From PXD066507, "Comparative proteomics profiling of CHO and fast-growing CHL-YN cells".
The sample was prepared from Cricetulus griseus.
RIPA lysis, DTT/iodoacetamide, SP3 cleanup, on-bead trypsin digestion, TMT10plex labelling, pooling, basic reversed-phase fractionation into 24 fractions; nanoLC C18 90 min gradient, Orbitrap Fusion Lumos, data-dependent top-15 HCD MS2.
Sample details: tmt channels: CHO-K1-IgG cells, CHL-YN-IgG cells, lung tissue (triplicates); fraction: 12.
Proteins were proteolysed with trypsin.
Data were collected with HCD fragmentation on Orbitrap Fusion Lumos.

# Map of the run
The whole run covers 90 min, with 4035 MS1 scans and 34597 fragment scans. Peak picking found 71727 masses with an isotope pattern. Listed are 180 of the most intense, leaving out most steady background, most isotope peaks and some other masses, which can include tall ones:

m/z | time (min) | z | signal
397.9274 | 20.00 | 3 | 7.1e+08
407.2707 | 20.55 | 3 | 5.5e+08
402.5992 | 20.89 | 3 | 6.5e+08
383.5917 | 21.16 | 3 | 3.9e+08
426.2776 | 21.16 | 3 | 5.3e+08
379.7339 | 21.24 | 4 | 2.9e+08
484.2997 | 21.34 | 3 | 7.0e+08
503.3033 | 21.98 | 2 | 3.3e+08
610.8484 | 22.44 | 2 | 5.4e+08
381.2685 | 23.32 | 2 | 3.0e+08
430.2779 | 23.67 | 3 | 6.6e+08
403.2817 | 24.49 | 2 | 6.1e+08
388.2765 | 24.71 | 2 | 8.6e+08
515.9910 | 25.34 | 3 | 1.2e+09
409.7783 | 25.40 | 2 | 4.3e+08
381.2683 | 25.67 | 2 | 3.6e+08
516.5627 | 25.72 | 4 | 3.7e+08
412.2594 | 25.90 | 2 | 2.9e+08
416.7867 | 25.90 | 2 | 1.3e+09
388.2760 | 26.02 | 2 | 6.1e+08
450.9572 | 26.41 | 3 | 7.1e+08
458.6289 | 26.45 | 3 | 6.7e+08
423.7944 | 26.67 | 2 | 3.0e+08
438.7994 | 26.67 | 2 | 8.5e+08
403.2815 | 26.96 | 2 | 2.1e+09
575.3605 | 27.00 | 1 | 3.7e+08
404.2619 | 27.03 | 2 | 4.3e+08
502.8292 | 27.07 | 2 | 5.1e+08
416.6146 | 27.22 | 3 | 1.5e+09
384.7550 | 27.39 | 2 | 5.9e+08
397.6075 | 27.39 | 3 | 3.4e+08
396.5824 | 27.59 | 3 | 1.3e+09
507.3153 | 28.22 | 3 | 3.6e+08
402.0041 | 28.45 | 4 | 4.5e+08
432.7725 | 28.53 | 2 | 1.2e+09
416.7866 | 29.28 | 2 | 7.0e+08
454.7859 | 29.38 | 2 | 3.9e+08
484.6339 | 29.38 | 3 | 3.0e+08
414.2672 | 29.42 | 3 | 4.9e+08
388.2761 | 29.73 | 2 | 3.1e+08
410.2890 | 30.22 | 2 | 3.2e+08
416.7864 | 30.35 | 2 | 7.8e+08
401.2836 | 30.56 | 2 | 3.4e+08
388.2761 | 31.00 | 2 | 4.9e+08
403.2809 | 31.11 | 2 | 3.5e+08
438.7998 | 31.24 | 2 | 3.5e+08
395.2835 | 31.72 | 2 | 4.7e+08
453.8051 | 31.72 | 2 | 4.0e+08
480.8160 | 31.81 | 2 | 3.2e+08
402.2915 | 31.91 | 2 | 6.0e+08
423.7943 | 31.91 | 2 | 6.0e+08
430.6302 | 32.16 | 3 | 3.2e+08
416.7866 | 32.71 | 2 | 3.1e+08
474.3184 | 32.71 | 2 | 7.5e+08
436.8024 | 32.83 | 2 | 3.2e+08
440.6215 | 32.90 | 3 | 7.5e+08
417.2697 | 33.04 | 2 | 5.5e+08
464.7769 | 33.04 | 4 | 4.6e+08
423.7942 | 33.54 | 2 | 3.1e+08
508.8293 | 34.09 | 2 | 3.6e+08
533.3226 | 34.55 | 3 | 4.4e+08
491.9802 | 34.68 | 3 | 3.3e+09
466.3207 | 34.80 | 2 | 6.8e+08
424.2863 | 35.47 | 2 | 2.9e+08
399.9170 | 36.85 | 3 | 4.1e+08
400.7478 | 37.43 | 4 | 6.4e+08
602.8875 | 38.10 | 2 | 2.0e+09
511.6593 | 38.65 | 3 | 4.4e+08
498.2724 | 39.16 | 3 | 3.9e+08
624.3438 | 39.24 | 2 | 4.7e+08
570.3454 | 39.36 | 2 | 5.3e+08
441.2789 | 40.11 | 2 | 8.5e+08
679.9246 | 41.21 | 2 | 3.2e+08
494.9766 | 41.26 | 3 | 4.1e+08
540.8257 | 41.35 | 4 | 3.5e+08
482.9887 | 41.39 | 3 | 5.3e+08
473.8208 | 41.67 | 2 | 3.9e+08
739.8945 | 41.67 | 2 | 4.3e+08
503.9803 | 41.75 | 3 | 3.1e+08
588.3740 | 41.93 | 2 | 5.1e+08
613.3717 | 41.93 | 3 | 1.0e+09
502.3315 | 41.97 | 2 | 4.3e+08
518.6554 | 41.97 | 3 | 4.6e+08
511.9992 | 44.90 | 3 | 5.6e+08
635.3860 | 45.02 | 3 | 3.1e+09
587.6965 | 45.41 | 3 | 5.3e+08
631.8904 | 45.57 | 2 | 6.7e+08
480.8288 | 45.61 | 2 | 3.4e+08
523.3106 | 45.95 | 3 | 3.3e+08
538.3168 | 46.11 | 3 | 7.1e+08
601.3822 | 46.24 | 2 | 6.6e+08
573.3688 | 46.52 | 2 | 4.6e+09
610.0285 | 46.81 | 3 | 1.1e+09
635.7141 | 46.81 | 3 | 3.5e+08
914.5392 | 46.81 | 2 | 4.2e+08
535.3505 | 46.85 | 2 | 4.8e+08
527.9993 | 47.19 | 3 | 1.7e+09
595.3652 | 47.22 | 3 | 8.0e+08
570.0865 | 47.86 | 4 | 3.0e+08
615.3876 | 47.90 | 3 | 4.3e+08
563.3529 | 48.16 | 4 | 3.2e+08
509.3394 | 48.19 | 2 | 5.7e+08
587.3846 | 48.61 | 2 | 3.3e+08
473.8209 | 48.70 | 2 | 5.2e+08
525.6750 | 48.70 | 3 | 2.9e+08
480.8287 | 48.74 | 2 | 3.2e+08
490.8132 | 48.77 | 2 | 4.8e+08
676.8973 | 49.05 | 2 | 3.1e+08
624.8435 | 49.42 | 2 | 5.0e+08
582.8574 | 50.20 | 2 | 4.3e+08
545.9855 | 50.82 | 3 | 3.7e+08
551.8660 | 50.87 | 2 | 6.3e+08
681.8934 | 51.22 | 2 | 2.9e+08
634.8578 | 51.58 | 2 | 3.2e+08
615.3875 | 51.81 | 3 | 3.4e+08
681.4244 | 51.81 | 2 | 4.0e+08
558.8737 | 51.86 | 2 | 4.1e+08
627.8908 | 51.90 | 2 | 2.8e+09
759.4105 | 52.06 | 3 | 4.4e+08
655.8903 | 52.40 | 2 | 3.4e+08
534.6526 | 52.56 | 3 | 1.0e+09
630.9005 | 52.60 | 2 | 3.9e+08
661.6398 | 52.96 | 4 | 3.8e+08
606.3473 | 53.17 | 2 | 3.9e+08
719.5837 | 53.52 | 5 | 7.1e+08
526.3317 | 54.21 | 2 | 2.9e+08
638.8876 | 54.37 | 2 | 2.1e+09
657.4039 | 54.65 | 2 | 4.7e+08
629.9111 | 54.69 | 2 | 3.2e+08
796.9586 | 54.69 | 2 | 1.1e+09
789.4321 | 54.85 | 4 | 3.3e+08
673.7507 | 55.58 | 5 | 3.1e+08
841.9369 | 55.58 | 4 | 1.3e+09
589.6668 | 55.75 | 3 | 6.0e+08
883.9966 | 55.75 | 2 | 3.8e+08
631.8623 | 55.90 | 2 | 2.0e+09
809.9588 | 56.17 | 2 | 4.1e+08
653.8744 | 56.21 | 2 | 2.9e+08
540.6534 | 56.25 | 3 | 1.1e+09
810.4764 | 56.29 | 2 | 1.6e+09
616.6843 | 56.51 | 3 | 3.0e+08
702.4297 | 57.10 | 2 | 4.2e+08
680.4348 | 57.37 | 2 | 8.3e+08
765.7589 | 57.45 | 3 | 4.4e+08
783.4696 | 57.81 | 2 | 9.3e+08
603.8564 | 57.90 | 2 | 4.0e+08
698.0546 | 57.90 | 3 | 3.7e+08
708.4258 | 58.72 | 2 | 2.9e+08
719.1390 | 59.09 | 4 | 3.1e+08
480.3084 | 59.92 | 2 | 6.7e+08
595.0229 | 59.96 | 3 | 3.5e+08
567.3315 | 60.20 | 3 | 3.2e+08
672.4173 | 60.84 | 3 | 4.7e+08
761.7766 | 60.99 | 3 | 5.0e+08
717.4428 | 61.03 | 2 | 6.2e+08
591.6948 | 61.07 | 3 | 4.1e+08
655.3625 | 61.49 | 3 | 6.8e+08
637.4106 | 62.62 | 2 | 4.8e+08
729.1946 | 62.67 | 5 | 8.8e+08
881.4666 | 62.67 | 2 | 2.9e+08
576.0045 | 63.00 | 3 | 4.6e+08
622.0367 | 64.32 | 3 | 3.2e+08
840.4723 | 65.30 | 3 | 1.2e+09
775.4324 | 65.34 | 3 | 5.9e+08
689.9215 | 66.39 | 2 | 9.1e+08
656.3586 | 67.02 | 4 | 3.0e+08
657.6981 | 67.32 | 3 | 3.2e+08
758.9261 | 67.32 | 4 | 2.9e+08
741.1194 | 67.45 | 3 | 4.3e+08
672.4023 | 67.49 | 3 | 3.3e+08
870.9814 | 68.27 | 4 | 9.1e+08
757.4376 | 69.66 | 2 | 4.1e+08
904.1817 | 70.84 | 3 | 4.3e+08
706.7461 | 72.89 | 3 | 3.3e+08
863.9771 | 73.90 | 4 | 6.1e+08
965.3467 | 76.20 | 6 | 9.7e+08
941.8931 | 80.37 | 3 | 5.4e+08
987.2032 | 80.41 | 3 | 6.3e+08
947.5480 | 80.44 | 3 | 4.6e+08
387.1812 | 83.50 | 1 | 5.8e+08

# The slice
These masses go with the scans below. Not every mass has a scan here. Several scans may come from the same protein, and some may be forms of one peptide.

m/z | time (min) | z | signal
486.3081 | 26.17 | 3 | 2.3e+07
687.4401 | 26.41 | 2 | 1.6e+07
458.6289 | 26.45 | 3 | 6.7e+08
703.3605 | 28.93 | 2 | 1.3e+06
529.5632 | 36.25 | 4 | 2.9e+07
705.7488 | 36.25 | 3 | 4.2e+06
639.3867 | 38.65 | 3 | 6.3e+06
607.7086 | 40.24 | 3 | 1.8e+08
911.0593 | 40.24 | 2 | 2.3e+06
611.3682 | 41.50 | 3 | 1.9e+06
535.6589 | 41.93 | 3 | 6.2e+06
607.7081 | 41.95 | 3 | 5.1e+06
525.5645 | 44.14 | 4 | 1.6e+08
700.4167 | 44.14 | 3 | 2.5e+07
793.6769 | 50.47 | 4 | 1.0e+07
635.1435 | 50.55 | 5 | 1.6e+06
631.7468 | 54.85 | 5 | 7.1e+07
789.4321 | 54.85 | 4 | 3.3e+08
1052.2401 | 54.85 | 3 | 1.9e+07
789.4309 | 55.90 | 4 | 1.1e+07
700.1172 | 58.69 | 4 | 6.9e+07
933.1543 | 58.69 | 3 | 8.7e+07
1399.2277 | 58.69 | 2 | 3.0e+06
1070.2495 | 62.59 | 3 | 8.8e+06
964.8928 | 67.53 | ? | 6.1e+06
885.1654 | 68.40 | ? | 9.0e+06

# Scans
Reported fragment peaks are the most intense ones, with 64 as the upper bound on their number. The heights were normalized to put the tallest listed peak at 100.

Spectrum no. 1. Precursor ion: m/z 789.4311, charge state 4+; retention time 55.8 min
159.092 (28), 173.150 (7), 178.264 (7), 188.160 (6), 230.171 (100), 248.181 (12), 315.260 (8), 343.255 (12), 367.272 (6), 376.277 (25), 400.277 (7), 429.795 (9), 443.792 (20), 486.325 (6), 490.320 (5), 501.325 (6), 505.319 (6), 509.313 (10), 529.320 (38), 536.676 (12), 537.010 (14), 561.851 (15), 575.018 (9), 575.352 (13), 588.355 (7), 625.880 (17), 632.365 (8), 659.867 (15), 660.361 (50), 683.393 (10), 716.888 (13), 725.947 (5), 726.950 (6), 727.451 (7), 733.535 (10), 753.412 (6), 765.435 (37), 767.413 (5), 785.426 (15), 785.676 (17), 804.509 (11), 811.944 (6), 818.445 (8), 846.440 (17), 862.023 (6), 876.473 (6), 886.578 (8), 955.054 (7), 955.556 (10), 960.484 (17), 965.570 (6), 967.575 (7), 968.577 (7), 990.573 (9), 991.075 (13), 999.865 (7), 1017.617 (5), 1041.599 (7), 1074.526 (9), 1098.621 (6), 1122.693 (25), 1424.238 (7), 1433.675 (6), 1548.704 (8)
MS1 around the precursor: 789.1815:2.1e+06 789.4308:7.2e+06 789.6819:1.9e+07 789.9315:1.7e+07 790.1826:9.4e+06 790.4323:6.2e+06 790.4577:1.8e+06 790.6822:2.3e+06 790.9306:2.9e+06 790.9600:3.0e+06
Ranking:
1) (tmt)-LGEMWNNTAADDK(tmt)QPYEK(tmt)K(tmt) (0.99)
Peak identities: 230.171: tag ion | 660.361: b4 | 529.320: b3 | 159.092: imm(W) | 1122.693: y5 | 376.277: y1 | 846.440: b5 | 960.484: b6 | 625.880: y6 2+ | 561.851: y5 2+ | 537.010: y7 3+ isotope | 991.075: y11 2+ isotope | 575.352: y8 3+ isotope | 343.255: b1 | 536.676: y7 3+ | 804.509: y7 2+ | 955.556: y10 2+ isotope | 733.535: y2 | 575.018: y8 3+ | 1074.526: b7 | 990.573: y11 2+ | 315.260: a1 | 818.445: a5 | 632.365: a4 | 400.277: b2 | 955.054: y10 2+ | 862.023: y8 2+ | 486.325: internal K(tmt)Q | 501.325: a3 | 367.272: y2 2+

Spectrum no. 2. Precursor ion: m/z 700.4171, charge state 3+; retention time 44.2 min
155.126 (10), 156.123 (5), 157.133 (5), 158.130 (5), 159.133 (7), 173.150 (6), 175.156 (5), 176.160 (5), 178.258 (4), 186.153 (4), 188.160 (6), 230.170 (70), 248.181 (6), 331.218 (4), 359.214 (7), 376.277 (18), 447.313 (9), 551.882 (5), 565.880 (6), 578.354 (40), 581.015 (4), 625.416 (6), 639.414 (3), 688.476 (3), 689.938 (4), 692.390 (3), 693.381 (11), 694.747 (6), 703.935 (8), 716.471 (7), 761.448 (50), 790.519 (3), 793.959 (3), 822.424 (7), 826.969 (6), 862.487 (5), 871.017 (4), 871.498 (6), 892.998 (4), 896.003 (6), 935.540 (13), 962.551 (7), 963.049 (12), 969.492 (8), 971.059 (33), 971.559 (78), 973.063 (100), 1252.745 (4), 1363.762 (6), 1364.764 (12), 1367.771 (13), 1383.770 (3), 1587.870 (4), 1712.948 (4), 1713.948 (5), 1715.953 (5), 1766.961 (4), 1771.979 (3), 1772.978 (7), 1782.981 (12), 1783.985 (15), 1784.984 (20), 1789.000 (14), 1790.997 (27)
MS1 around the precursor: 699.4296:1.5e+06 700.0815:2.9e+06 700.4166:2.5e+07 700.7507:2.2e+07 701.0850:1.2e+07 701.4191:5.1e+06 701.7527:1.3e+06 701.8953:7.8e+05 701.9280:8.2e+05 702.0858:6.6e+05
Ranking:
1) (tmt)-EK(tmt)GK(tmt)FEDMAK(tmt) (0.99)
Peak identities: 230.170: tag ion | 761.448: b7 2+ | 578.354: y3 | 376.277: y1 | 693.381: y4 | 447.313: y2 | 969.492: y6 | 703.935: b6 2+ | 359.214: b1 | 716.471: b2 | 822.424: y5 | 826.969: b8 2+ | 694.747: precursor-NH3 3+ | 565.880: b4 2+ | 862.487: b9 2+ | 871.017: y9 2+ | 331.218: a1 | 581.015: y9 3+ | 688.476: a2 | 1383.770: y8 | 692.390: y8 2+ | 639.414: b5 2+

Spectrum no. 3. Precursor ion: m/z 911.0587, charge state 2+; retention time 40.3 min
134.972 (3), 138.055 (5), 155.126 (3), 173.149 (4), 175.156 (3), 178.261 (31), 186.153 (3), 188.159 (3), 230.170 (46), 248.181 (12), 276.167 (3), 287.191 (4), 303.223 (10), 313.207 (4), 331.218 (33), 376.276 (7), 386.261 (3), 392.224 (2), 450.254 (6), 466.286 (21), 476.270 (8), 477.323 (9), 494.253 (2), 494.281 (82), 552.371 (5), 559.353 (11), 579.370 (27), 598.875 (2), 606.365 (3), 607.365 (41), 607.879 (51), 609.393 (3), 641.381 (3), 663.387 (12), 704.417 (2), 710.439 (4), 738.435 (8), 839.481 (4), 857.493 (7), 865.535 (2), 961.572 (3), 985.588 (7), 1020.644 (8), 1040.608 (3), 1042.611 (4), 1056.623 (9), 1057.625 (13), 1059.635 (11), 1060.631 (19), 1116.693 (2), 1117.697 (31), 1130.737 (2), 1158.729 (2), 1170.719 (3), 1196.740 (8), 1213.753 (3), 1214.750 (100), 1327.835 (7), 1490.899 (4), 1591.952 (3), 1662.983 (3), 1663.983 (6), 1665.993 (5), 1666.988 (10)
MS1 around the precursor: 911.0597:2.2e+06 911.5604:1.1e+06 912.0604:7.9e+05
Ranking:
1) (tmt)-TYIPPK(tmt)GETK(tmt) (0.99)
Peak identities: 1214.750: y7 | 494.281: b2 | 607.879: y7 2+ | 230.170: tag ion | 607.365: b3 | 331.218: b1 | 1117.697: y6 | 579.370: a3 | 466.286: a2 | 663.387: y4 | 559.353: y6 2+ | 303.223: a1 | 477.323: y2 | 1020.644: y5 | 1196.740: y7-H2O | 738.435: internal PPK(tmt)GE | 476.270: b2-H2O | 376.276: y1 | 1327.835: y8 | 552.371: internal PPK(tmt) | 839.481: internal PPK(tmt)GET | 1490.899: y9 | 609.393: internal PPK(tmt)G | 606.365: y3 | 641.381: internal PK(tmt)GE | 1158.729: b6 | 704.417: b4 | 598.875: y7-H2O 2+ | 1130.737: a6

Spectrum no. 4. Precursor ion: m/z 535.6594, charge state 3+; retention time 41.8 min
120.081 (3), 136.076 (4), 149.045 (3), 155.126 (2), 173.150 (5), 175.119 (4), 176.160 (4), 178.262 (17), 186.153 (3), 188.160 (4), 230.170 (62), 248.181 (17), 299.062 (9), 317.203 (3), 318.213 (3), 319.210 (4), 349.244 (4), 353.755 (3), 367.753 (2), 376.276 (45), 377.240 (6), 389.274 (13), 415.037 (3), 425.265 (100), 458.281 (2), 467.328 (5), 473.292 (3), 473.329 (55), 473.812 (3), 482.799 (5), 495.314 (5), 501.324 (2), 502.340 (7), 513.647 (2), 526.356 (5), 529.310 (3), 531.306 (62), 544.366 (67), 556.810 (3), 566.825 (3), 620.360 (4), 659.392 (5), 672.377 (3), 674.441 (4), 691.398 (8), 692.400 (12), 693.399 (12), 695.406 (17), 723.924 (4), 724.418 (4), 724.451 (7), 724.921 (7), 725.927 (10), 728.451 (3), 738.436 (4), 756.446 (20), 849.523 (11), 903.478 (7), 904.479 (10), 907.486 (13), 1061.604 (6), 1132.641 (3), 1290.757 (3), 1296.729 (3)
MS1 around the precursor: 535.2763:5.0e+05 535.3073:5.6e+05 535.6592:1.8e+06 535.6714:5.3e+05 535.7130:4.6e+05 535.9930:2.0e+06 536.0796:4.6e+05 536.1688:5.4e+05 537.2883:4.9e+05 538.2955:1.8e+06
Ranking:
1) (tmt)-FK(tmt)DPN(deam)APK(tmt) (0.99)
Peak identities: 425.265: b3 2+ | 544.366: y3 | 230.170: tag ion | 531.306: b5 2+ | 473.329: y2 | 376.276: y1 | 756.446: y5 | 849.523: b3 | 377.240: b1 | 1061.604: b5 | 659.392: y4 | 526.356: y3-H2O | 349.244: a1 | 120.081: imm(F) | 566.825: b6 2+ | 473.292: internal K(tmt)D | 1132.641: b6 | 367.753: b2 2+

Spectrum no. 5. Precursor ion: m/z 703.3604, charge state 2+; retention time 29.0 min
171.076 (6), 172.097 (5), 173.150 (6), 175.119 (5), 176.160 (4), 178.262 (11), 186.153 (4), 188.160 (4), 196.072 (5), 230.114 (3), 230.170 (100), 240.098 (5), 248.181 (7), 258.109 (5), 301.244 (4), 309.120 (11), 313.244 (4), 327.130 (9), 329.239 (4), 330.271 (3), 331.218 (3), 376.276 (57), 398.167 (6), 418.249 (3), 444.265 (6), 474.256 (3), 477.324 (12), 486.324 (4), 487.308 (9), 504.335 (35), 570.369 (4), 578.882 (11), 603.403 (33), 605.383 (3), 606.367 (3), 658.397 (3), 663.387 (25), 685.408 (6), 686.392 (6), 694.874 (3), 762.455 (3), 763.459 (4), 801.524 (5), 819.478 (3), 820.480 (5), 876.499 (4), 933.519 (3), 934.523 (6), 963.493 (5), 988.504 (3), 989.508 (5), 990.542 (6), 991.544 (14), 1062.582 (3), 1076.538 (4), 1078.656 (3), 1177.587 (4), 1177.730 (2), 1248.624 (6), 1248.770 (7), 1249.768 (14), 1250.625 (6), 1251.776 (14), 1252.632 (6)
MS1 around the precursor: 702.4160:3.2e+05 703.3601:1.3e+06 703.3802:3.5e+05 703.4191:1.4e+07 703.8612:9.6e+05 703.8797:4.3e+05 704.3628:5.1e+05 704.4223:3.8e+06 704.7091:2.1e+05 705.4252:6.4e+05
Ranking:
1) (ac)-AGSSAGGGGVGETK(tmt) (0.99)
Peak identities: 230.170: tag ion | 376.276: y1 | 663.387: y4 | 477.324: y2 | 327.130: b4-H2O | 990.542: y9 | 171.076: b2 | 398.167: b5-H2O | 258.109: b3 | 240.098: b3-H2O | 876.499: y7 | 606.367: y3 | 230.114: a3 | 819.478: y6 | 933.519: y8 | 762.455: y5

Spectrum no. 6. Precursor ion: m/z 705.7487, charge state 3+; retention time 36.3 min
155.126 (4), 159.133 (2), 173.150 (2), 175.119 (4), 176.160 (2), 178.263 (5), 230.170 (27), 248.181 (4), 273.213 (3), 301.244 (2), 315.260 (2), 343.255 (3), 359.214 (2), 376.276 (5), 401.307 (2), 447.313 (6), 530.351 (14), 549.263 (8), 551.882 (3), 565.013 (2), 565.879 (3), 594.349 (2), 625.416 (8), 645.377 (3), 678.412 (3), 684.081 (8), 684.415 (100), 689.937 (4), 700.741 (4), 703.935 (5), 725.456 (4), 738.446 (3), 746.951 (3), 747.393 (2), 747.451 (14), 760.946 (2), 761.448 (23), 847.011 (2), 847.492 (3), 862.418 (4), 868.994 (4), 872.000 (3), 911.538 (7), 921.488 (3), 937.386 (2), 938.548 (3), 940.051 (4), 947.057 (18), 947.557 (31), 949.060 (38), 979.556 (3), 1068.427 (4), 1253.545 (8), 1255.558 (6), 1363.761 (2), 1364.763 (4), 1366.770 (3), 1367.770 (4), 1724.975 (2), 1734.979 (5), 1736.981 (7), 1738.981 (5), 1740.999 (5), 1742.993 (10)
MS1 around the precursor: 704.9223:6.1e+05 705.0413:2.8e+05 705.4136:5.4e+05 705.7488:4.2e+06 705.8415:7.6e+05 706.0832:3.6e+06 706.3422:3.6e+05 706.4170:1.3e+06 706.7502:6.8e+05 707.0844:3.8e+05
Relative to scan 2, the neutral mass is about 15.99 Da heavier. The peaks in common include that scan's b1, b4 2+, b6 2+, b7 2+, y1 and y2. Moved by the same mass: scan 2's y3 to 594.349.
Ranking:
1) (tmt)-EK(tmt)GK(tmt)FEDM(ox)AK(tmt) (0.90)
Peak identities: 684.415: precursor-CH4SO 3+ | 230.170: tag ion | 761.448: b7 2+ | 530.351: y3-CH4SO | 447.313: y2 | 376.276: y1 | 703.935: b6 2+ | 645.377: y4-CH4SO | 921.488: y6-CH4SO | 565.879: b4 2+ | 359.214: b1 | 594.349: y3

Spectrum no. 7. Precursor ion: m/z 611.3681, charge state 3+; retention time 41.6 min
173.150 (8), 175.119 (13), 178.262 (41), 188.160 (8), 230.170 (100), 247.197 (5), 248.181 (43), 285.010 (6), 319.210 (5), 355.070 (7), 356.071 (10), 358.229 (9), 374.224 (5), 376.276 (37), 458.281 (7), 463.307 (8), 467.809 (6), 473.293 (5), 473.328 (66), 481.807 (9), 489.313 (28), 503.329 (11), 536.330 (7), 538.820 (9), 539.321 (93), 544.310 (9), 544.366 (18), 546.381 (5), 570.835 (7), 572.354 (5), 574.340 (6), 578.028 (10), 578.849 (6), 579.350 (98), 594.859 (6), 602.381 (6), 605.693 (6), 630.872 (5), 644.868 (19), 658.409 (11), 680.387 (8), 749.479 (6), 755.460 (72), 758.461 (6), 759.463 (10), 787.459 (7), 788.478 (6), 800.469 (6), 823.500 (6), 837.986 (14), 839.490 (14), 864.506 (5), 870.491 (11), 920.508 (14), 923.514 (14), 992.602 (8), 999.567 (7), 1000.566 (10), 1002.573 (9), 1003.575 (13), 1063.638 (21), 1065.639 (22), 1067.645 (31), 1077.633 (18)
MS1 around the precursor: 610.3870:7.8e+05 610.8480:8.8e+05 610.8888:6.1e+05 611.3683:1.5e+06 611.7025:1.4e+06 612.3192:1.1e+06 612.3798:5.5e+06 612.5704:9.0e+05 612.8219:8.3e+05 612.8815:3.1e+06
Compared with scan 4, this peptide measures about 227.13 Da heavier. Shared peaks include that scan's y1, y2 and y3. Shifted by that mass, divided by the ion's charge: scan 4's b5 2+ to 644.868 (b6 2+ here), b6 2+ to 680.387 (b7 2+ here).
Ranking:
1) (tmt)-K(succ)FK(tmt)DPNAPK(tmt) (0.90)
Peak identities: 230.170: tag ion | 539.321: b4 2+ | 755.460: y5 | 473.328: y2 | 376.276: y1 | 644.868: b6 2+ | 1077.633: b4 | 544.366: y3 | 870.491: y6 | 658.409: y4 | 481.807: b3 2+ | 680.387: b7 2+ | 458.281: b1 | 605.693: precursor-NH3 3+ | 473.293: b3-NH3 2+

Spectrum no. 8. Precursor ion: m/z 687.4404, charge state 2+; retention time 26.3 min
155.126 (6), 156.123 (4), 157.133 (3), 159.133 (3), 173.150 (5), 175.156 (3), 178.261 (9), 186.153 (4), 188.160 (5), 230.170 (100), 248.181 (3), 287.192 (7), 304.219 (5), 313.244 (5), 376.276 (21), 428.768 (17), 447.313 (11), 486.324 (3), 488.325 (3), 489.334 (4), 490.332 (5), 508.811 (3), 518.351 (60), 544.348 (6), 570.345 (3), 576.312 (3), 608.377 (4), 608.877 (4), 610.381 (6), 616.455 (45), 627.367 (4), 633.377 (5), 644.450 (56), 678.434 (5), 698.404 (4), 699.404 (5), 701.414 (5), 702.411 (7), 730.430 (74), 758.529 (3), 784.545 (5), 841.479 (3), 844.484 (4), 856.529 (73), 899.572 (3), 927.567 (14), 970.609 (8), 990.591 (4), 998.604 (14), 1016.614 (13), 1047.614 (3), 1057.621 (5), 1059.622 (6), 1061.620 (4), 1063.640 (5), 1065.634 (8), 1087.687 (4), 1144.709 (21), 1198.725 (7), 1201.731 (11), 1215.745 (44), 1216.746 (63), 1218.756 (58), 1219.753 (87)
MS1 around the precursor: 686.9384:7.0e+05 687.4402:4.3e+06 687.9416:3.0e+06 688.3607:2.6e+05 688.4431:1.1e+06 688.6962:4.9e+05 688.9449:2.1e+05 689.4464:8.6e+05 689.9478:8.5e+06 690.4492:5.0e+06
Ranking:
1) (tmt)-GK(tmt)PDAAK(tmt) (0.99)
Peak identities: 230.170: tag ion | 730.430: y5 | 856.529: b4 | 518.351: y3 | 644.450: b2 | 616.455: a2 | 376.276: y1 | 428.768: b4 2+ | 998.604: b6 | 927.567: b5 | 447.313: y2 | 970.609: a6 | 287.192: b1 | 544.348: y6 2+ | 633.377: y4 | 678.434: precursor-H2O 2+ | 1087.687: y6 | 899.572: a5 | 570.345: internal K(tmt)PD

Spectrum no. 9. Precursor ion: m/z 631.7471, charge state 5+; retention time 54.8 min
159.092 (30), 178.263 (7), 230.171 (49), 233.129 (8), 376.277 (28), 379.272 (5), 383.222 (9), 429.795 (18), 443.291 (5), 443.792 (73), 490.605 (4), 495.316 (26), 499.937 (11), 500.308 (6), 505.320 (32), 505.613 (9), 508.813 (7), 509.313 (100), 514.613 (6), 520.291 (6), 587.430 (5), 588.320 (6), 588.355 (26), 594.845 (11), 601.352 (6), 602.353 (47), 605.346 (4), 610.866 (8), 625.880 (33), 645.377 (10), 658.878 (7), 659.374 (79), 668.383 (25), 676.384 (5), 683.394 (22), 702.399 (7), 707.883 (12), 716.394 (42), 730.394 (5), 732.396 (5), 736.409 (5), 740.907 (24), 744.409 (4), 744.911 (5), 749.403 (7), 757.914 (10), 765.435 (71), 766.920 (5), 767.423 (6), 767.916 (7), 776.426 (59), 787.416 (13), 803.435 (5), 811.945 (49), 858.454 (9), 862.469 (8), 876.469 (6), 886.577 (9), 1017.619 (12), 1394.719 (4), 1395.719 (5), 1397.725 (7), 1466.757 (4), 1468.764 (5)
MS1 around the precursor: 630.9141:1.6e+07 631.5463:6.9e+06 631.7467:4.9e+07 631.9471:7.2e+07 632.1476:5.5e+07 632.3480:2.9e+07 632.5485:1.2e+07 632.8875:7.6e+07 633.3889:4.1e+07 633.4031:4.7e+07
Ranking:
1) (tmt)-K(tmt)LGEMWNNTAADDK(tmt)QPYEK(tmt) (0.99)
Peak identities: 509.313: b5 2+ | 659.374: b7 2+ | 443.792: b4 2+ | 765.435: y4 | 776.426: y9 2+ | 811.945: y10 2+ | 230.171: tag ion | 602.353: b6 2+ | 716.394: b8 2+ | 625.880: y6 2+ | 505.320: y2 | 159.092: imm(W) | 376.277: y1 | 668.383: y3 | 740.907: y8 2+ | 683.394: y7 2+ | 707.883: b8-NH3 2+ | 1017.619: b5 | 757.914: b9-H2O 2+ | 886.577: b4 | 383.222: y4 2+ | 862.469: y11 2+ | 767.916: y9-NH3 2+ | 876.469: y5-NH3 | 588.320: internal DDK(tmt) | 601.352: internal DK(tmt)Q | 500.308: b5-H2O 2+ | 767.423: y9-H2O 2+ | 766.920: b9 2+ | 803.435: y10-NH3 2+ | 379.272: b3 2+ | 587.430: b1 | 732.396: y8-NH3 2+

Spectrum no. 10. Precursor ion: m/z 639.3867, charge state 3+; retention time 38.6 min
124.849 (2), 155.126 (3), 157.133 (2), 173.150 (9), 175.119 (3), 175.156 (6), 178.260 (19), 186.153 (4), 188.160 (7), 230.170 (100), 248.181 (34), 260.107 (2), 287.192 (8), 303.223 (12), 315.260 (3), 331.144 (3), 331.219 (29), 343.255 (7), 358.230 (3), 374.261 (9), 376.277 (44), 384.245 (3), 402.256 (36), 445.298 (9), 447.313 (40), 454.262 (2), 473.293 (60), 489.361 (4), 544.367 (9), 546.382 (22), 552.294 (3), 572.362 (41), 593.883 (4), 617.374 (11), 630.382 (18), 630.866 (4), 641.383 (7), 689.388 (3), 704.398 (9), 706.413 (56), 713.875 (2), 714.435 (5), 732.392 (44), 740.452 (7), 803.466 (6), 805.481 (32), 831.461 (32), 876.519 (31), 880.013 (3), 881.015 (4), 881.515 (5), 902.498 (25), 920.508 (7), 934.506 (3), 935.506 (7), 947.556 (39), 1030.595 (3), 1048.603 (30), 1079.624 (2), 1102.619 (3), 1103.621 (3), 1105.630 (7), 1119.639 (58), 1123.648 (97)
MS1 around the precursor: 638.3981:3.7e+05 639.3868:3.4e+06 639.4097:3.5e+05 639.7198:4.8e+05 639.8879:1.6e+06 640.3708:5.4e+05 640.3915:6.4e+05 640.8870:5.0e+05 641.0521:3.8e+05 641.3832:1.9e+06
Ranking:
1) (tmt)-QLK(tmt)GPVSDQEK(tmt) (0.90)
Peak identities: 230.170: tag ion | 706.413: b9 2+ | 376.277: y1 | 358.230: b1 | 934.506: y6

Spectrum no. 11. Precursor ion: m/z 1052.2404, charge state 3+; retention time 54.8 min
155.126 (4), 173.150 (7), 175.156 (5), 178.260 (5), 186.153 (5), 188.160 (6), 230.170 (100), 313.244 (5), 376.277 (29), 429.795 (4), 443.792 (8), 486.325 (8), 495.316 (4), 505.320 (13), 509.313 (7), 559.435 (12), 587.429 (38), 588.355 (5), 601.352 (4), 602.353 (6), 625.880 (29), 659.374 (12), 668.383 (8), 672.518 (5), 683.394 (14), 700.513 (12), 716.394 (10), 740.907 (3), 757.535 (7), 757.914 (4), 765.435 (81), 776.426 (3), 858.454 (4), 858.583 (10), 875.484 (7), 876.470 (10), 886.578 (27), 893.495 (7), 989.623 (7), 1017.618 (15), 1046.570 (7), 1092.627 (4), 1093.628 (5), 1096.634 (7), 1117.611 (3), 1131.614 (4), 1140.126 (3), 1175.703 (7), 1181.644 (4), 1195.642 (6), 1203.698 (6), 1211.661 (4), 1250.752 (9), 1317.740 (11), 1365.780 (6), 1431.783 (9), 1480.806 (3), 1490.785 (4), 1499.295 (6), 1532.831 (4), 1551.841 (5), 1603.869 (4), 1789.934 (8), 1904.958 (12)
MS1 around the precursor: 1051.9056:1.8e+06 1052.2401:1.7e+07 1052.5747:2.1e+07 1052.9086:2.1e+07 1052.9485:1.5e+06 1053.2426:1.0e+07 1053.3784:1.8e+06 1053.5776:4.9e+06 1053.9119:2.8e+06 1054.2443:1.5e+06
Same neutral mass as scan 9, in a different charge state and at about the same time. The peaks in common include scan 9's y1, y2, y3, y4, y6 2+, y7 2+, y8 2+ and y9 2+.
Ranking:
1) (tmt)-K(tmt)LGEMWNNTAADDK(tmt)QPYEK(tmt) (0.99)
Peak identities: 230.170: tag ion | 765.435: y4 | 587.429: b1 | 625.880: y6 2+ | 376.277: y1 | 886.578: b4 | 1017.618: b5 | 683.394: y7 2+ | 505.320: y2 | 559.435: a1 | 1904.958: b13 | 700.513: b2 | 659.374: b7 2+ | 1317.740: b7 | 858.583: a4 | 716.394: b8 2+ | 876.470: y5-NH3 | 1250.752: y6 | 1431.783: b8 | 1789.934: b12 | 486.325: internal K(tmt)Q | 443.792: b4 2+ | 668.383: y3 | 875.484: y5-H2O | 989.623: a5 | 893.495: y5 | 509.313: b5 2+ | 1175.703: a6 | 1046.570: precursor-NH3 3+ | 757.535: b3 | 1365.780: y7 | 1195.642: b15 2+ | 1203.698: b6 | 602.353: b6 2+ | 672.518: a2 | 1551.841: y9 | 1131.614: b14 2+ | 1603.869: b10 | 601.352: internal DK(tmt)Q | 1532.831: b9 | 757.914: b9-H2O 2+ | 776.426: y9 2+ | 1480.806: y8 | 740.907: y8 2+

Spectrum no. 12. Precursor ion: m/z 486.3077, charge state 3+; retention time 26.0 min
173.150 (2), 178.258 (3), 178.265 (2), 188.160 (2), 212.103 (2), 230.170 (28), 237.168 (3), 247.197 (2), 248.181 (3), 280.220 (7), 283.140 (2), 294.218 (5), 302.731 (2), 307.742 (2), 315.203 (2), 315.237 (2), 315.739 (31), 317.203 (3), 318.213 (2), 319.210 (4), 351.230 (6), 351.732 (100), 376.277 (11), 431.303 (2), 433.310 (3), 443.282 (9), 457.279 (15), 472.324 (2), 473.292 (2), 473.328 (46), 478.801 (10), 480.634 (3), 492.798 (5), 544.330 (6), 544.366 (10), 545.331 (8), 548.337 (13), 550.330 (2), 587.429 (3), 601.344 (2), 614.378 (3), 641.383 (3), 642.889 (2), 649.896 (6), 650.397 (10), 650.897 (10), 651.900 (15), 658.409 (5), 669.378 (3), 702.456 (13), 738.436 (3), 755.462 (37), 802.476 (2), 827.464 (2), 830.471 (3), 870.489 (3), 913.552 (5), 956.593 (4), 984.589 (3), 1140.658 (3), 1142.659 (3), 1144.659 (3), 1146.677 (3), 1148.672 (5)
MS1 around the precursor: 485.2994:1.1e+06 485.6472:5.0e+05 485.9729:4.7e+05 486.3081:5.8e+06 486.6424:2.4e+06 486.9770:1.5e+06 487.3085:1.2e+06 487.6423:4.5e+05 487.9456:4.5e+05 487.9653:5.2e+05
Relative to scan 4, this peptide measures about 148.06 Da lighter. Recurring here: that scan's y1, y2 and y3. Shifted by that mass, divided by the ion's charge: that scan's b5 to 913.552 (b4 here), b5 2+ to 457.279 (b4 2+ here), b6 to 984.589 (b5 here), b6 2+ to 492.798 (b5 2+ here).
Ranking:
1) (tmt)-K(tmt)DPNAPK(tmt) (0.99)
Peak identities: 351.732: b2 2+ | 473.328: y2 | 755.462: y5 | 230.170: tag ion | 457.279: b4 2+ | 702.456: b2 | 376.277: y1 | 544.366: y3 | 294.218: b1 2+ | 913.552: b4 | 492.798: b5 2+ | 658.409: y4 | 956.593: a5 | 587.429: b1 | 870.489: y6 | 984.589: b5 | 237.168: y2 2+ | 738.436: y5-NH3 | 641.383: y4-NH3 | 480.634: precursor-NH3 3+ | 212.103: internal PN | 283.140: internal PNA

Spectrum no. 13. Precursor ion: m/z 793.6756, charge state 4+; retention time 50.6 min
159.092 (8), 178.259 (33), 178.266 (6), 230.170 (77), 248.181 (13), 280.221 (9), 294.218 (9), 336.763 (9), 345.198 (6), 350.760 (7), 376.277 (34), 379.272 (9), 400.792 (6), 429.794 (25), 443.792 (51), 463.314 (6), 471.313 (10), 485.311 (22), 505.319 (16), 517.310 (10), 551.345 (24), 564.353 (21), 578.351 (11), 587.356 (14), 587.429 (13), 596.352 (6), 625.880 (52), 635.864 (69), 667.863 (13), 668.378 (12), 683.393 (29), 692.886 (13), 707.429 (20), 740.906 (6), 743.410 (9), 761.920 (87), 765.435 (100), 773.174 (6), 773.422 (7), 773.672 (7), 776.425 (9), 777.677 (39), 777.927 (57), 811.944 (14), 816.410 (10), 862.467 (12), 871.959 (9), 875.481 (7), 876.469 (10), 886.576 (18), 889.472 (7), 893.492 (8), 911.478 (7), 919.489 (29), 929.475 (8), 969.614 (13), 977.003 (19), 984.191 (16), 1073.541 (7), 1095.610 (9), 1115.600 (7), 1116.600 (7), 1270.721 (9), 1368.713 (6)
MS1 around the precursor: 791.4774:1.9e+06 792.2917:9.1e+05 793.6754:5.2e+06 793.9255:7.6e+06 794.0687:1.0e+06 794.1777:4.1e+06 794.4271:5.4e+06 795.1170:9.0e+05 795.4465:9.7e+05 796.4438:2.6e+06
Relative to scan 11, the neutral mass is about 16.97 Da heavier. The peaks in common include that scan's y2, y3, y4, y5, y6 2+, y7 2+, y8 2+ and y9 2+. Moved by the same mass, divided by the ion's charge: scan 11's b7 2+ to 667.863.
Ranking:
1) (tmt)-K(tmt)LGEM(ox)WN(deam)NTAADDK(tmt)QPYEK(tmt) (0.98)
Peak identities: 765.435: y4 | 230.170: tag ion | 777.927: precursor-CH4SO 4+ isotope | 625.880: y6 2+ | 443.792: b4 2+ | 777.677: precursor-CH4SO 4+ | 376.277: y1 | 919.489: y12 2+ | 683.393: y7 2+ | 977.003: y13 2+ | 886.576: b4 | 505.319: y2 | 811.944: y10 2+ | 667.863: b7 2+ | 587.429: b1 | 969.614: b5-CH4SO | 862.467: y11 2+ | 668.378: y3 | 517.310: b5 2+ | 876.469: y5-NH3 | 294.218: b1 2+ | 1270.721: b7-CH4SO | 379.272: b3 2+ | 776.425: y9 2+ | 893.492: y5 | 159.092: imm(W) | 875.481: y5-H2O | 350.760: b2 2+ | 740.906: y8 2+

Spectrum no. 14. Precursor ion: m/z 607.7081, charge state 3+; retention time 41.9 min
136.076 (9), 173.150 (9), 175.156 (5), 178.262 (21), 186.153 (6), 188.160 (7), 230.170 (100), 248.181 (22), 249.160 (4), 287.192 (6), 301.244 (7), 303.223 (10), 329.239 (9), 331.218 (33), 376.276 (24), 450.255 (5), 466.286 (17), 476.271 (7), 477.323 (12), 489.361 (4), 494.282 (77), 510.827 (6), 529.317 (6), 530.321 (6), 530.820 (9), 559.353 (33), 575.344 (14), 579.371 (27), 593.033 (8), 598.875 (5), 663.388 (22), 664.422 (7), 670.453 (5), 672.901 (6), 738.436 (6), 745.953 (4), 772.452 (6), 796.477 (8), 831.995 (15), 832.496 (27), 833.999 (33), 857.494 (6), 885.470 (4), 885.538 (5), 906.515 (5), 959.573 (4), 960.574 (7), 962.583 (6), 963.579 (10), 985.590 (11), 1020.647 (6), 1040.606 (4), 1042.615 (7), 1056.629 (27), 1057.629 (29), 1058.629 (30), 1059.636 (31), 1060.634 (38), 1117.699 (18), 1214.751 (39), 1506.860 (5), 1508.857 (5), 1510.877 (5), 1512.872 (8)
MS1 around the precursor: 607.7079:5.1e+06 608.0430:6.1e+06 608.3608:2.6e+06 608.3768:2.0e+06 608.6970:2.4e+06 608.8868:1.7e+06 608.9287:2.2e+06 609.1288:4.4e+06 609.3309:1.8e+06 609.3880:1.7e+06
The same neutral mass as scan 3, in a different charge state, but 2 min later. Recurring here: that scan's b2, y1, y2, y4, y5, y6, y6 2+ and y7.
Ranking:
1) (tmt)-TYIPPK(tmt)GETK(tmt) (0.99)
Peak identities: 230.170: tag ion | 494.282: b2 | 1214.751: y7 | 559.353: y6 2+ | 331.218: b1 | 579.371: a3 | 376.276: y1 | 663.388: y4 | 1117.699: y6 | 466.286: a2 | 477.323: y2 | 303.223: a1 | 136.076: imm(Y) | 476.271: b2-H2O | 664.422: y8 2+ | 510.827: y5 2+ | 738.436: internal PPK(tmt)GE | 1020.647: y5 | 672.901: b8 2+ | 598.875: y7-H2O 2+ | 745.953: y9 2+

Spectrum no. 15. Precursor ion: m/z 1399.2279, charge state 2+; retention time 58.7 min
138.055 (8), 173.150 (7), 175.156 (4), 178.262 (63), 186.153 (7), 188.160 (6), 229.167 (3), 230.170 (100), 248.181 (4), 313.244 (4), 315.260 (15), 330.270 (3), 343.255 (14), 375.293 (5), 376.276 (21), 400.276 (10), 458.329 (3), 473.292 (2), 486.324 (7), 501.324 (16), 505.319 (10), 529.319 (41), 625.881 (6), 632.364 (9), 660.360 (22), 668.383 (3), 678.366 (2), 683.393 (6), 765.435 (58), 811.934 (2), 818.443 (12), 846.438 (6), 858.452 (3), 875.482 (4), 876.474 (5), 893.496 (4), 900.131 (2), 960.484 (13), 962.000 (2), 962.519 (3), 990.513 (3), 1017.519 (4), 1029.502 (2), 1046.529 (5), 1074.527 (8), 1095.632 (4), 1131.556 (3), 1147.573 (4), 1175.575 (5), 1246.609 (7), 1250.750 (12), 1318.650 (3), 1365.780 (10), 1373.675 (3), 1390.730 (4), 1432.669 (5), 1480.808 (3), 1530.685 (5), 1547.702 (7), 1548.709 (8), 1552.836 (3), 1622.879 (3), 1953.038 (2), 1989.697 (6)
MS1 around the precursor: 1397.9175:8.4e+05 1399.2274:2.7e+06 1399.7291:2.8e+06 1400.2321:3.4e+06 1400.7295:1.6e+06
Compared with scan 1, this peptide measures about 357.25 Da lighter. Recurring here: that scan's b1, b2, b3, b4, b5, b6, b7 and y1. Moved by the same mass: that scan's y5 to 765.435 (y4 here).
Ranking:
1) (tmt)-LGEMWNNTAADDK(tmt)QPYEK(tmt) (0.99)
Peak identities: 230.170: tag ion | 765.435: y4 | 529.319: b3 | 660.360: b4 | 376.276: y1 | 501.324: a3 | 315.260: a1 | 343.255: b1 | 960.484: b6 | 1250.750: y6 | 818.443: a5 | 1365.780: y7 | 400.276: b2 | 505.319: y2 | 632.364: a4 | 1548.709: b12 isotope | 1074.527: b7 | 486.324: internal K(tmt)Q | 1547.702: b12 | 1246.609: b9 | 846.438: b5 | 876.474: y5-NH3 | 1175.575: b8 | 1432.669: b11 | 1046.529: a7 | 1530.685: b12-NH3 | 875.482: y5-H2O | 893.496: y5 | 1147.573: a8 | 1622.879: y10 | 1480.808: y8 | 668.383: y3 | 458.329: internal K(tmt)Q-CO | 473.292: internal DK(tmt)

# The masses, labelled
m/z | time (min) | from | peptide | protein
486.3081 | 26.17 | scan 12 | (tmt)-K(tmt)DPNAPK(tmt) | HMGB1
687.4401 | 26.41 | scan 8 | (tmt)-GK(tmt)PDAAK(tmt) | HMGB1
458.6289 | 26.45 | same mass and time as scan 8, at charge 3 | (tmt)-GK(tmt)PDAAK(tmt) | HMGB1
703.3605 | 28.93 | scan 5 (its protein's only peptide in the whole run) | (ac)-AGSSAGGGGVGETK(tmt) | Dvl2 (rests on one peptide)
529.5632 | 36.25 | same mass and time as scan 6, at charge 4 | (tmt)-EK(tmt)GK(tmt)FEDM(ox)AK(tmt) | HMGB1
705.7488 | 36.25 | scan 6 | (tmt)-EK(tmt)GK(tmt)FEDM(ox)AK(tmt) | HMGB1
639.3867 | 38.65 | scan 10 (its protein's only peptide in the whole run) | (tmt)-QLK(tmt)GPVSDQEK(tmt) | Diazepam-binding inhibitor-like 5 (G3HTG7) (rests on one peptide)
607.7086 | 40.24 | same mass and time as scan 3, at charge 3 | (tmt)-TYIPPK(tmt)GETK(tmt) | HMGB1
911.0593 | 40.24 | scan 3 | (tmt)-TYIPPK(tmt)GETK(tmt) | HMGB1
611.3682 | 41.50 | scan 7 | (tmt)-K(succ)FK(tmt)DPNAPK(tmt) | HMGB1
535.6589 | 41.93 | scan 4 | (tmt)-FK(tmt)DPN(deam)APK(tmt) | HMGB1
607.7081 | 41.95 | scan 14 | (tmt)-TYIPPK(tmt)GETK(tmt) | HMGB1
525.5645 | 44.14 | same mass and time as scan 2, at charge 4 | (tmt)-EK(tmt)GK(tmt)FEDMAK(tmt) | HMGB1
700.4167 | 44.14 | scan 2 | (tmt)-EK(tmt)GK(tmt)FEDMAK(tmt) | HMGB1
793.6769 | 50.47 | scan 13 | (tmt)-K(tmt)LGEM(ox)WN(deam)NTAADDK(tmt)QPYEK(tmt) | HMGB1
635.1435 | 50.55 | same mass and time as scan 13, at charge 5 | (tmt)-K(tmt)LGEM(ox)WN(deam)NTAADDK(tmt)QPYEK(tmt) | HMGB1
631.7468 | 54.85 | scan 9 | (tmt)-K(tmt)LGEMWNNTAADDK(tmt)QPYEK(tmt) | HMGB1
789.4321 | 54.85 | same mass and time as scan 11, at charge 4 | (tmt)-K(tmt)LGEMWNNTAADDK(tmt)QPYEK(tmt) | HMGB1
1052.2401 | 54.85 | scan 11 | (tmt)-K(tmt)LGEMWNNTAADDK(tmt)QPYEK(tmt) | HMGB1
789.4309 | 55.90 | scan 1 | (tmt)-LGEMWNNTAADDK(tmt)QPYEK(tmt)K(tmt) | HMGB1
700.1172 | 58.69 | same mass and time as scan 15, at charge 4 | (tmt)-LGEMWNNTAADDK(tmt)QPYEK(tmt) | HMGB1
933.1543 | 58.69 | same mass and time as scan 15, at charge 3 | (tmt)-LGEMWNNTAADDK(tmt)QPYEK(tmt) | HMGB1
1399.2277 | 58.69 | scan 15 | (tmt)-LGEMWNNTAADDK(tmt)QPYEK(tmt) | HMGB1
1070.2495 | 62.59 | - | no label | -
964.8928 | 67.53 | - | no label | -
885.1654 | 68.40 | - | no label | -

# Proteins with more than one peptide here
- Scans 1, 2, 3, 4, 6, 7, 8, 9, 11, 12, 13, 14 and 15: 9 peptides of High mobility group protein B1 (HMGB1, P07156). These scans cover residues 21-30, 42-51, 53-61, 93-112 and 131-137 of its 180 residues.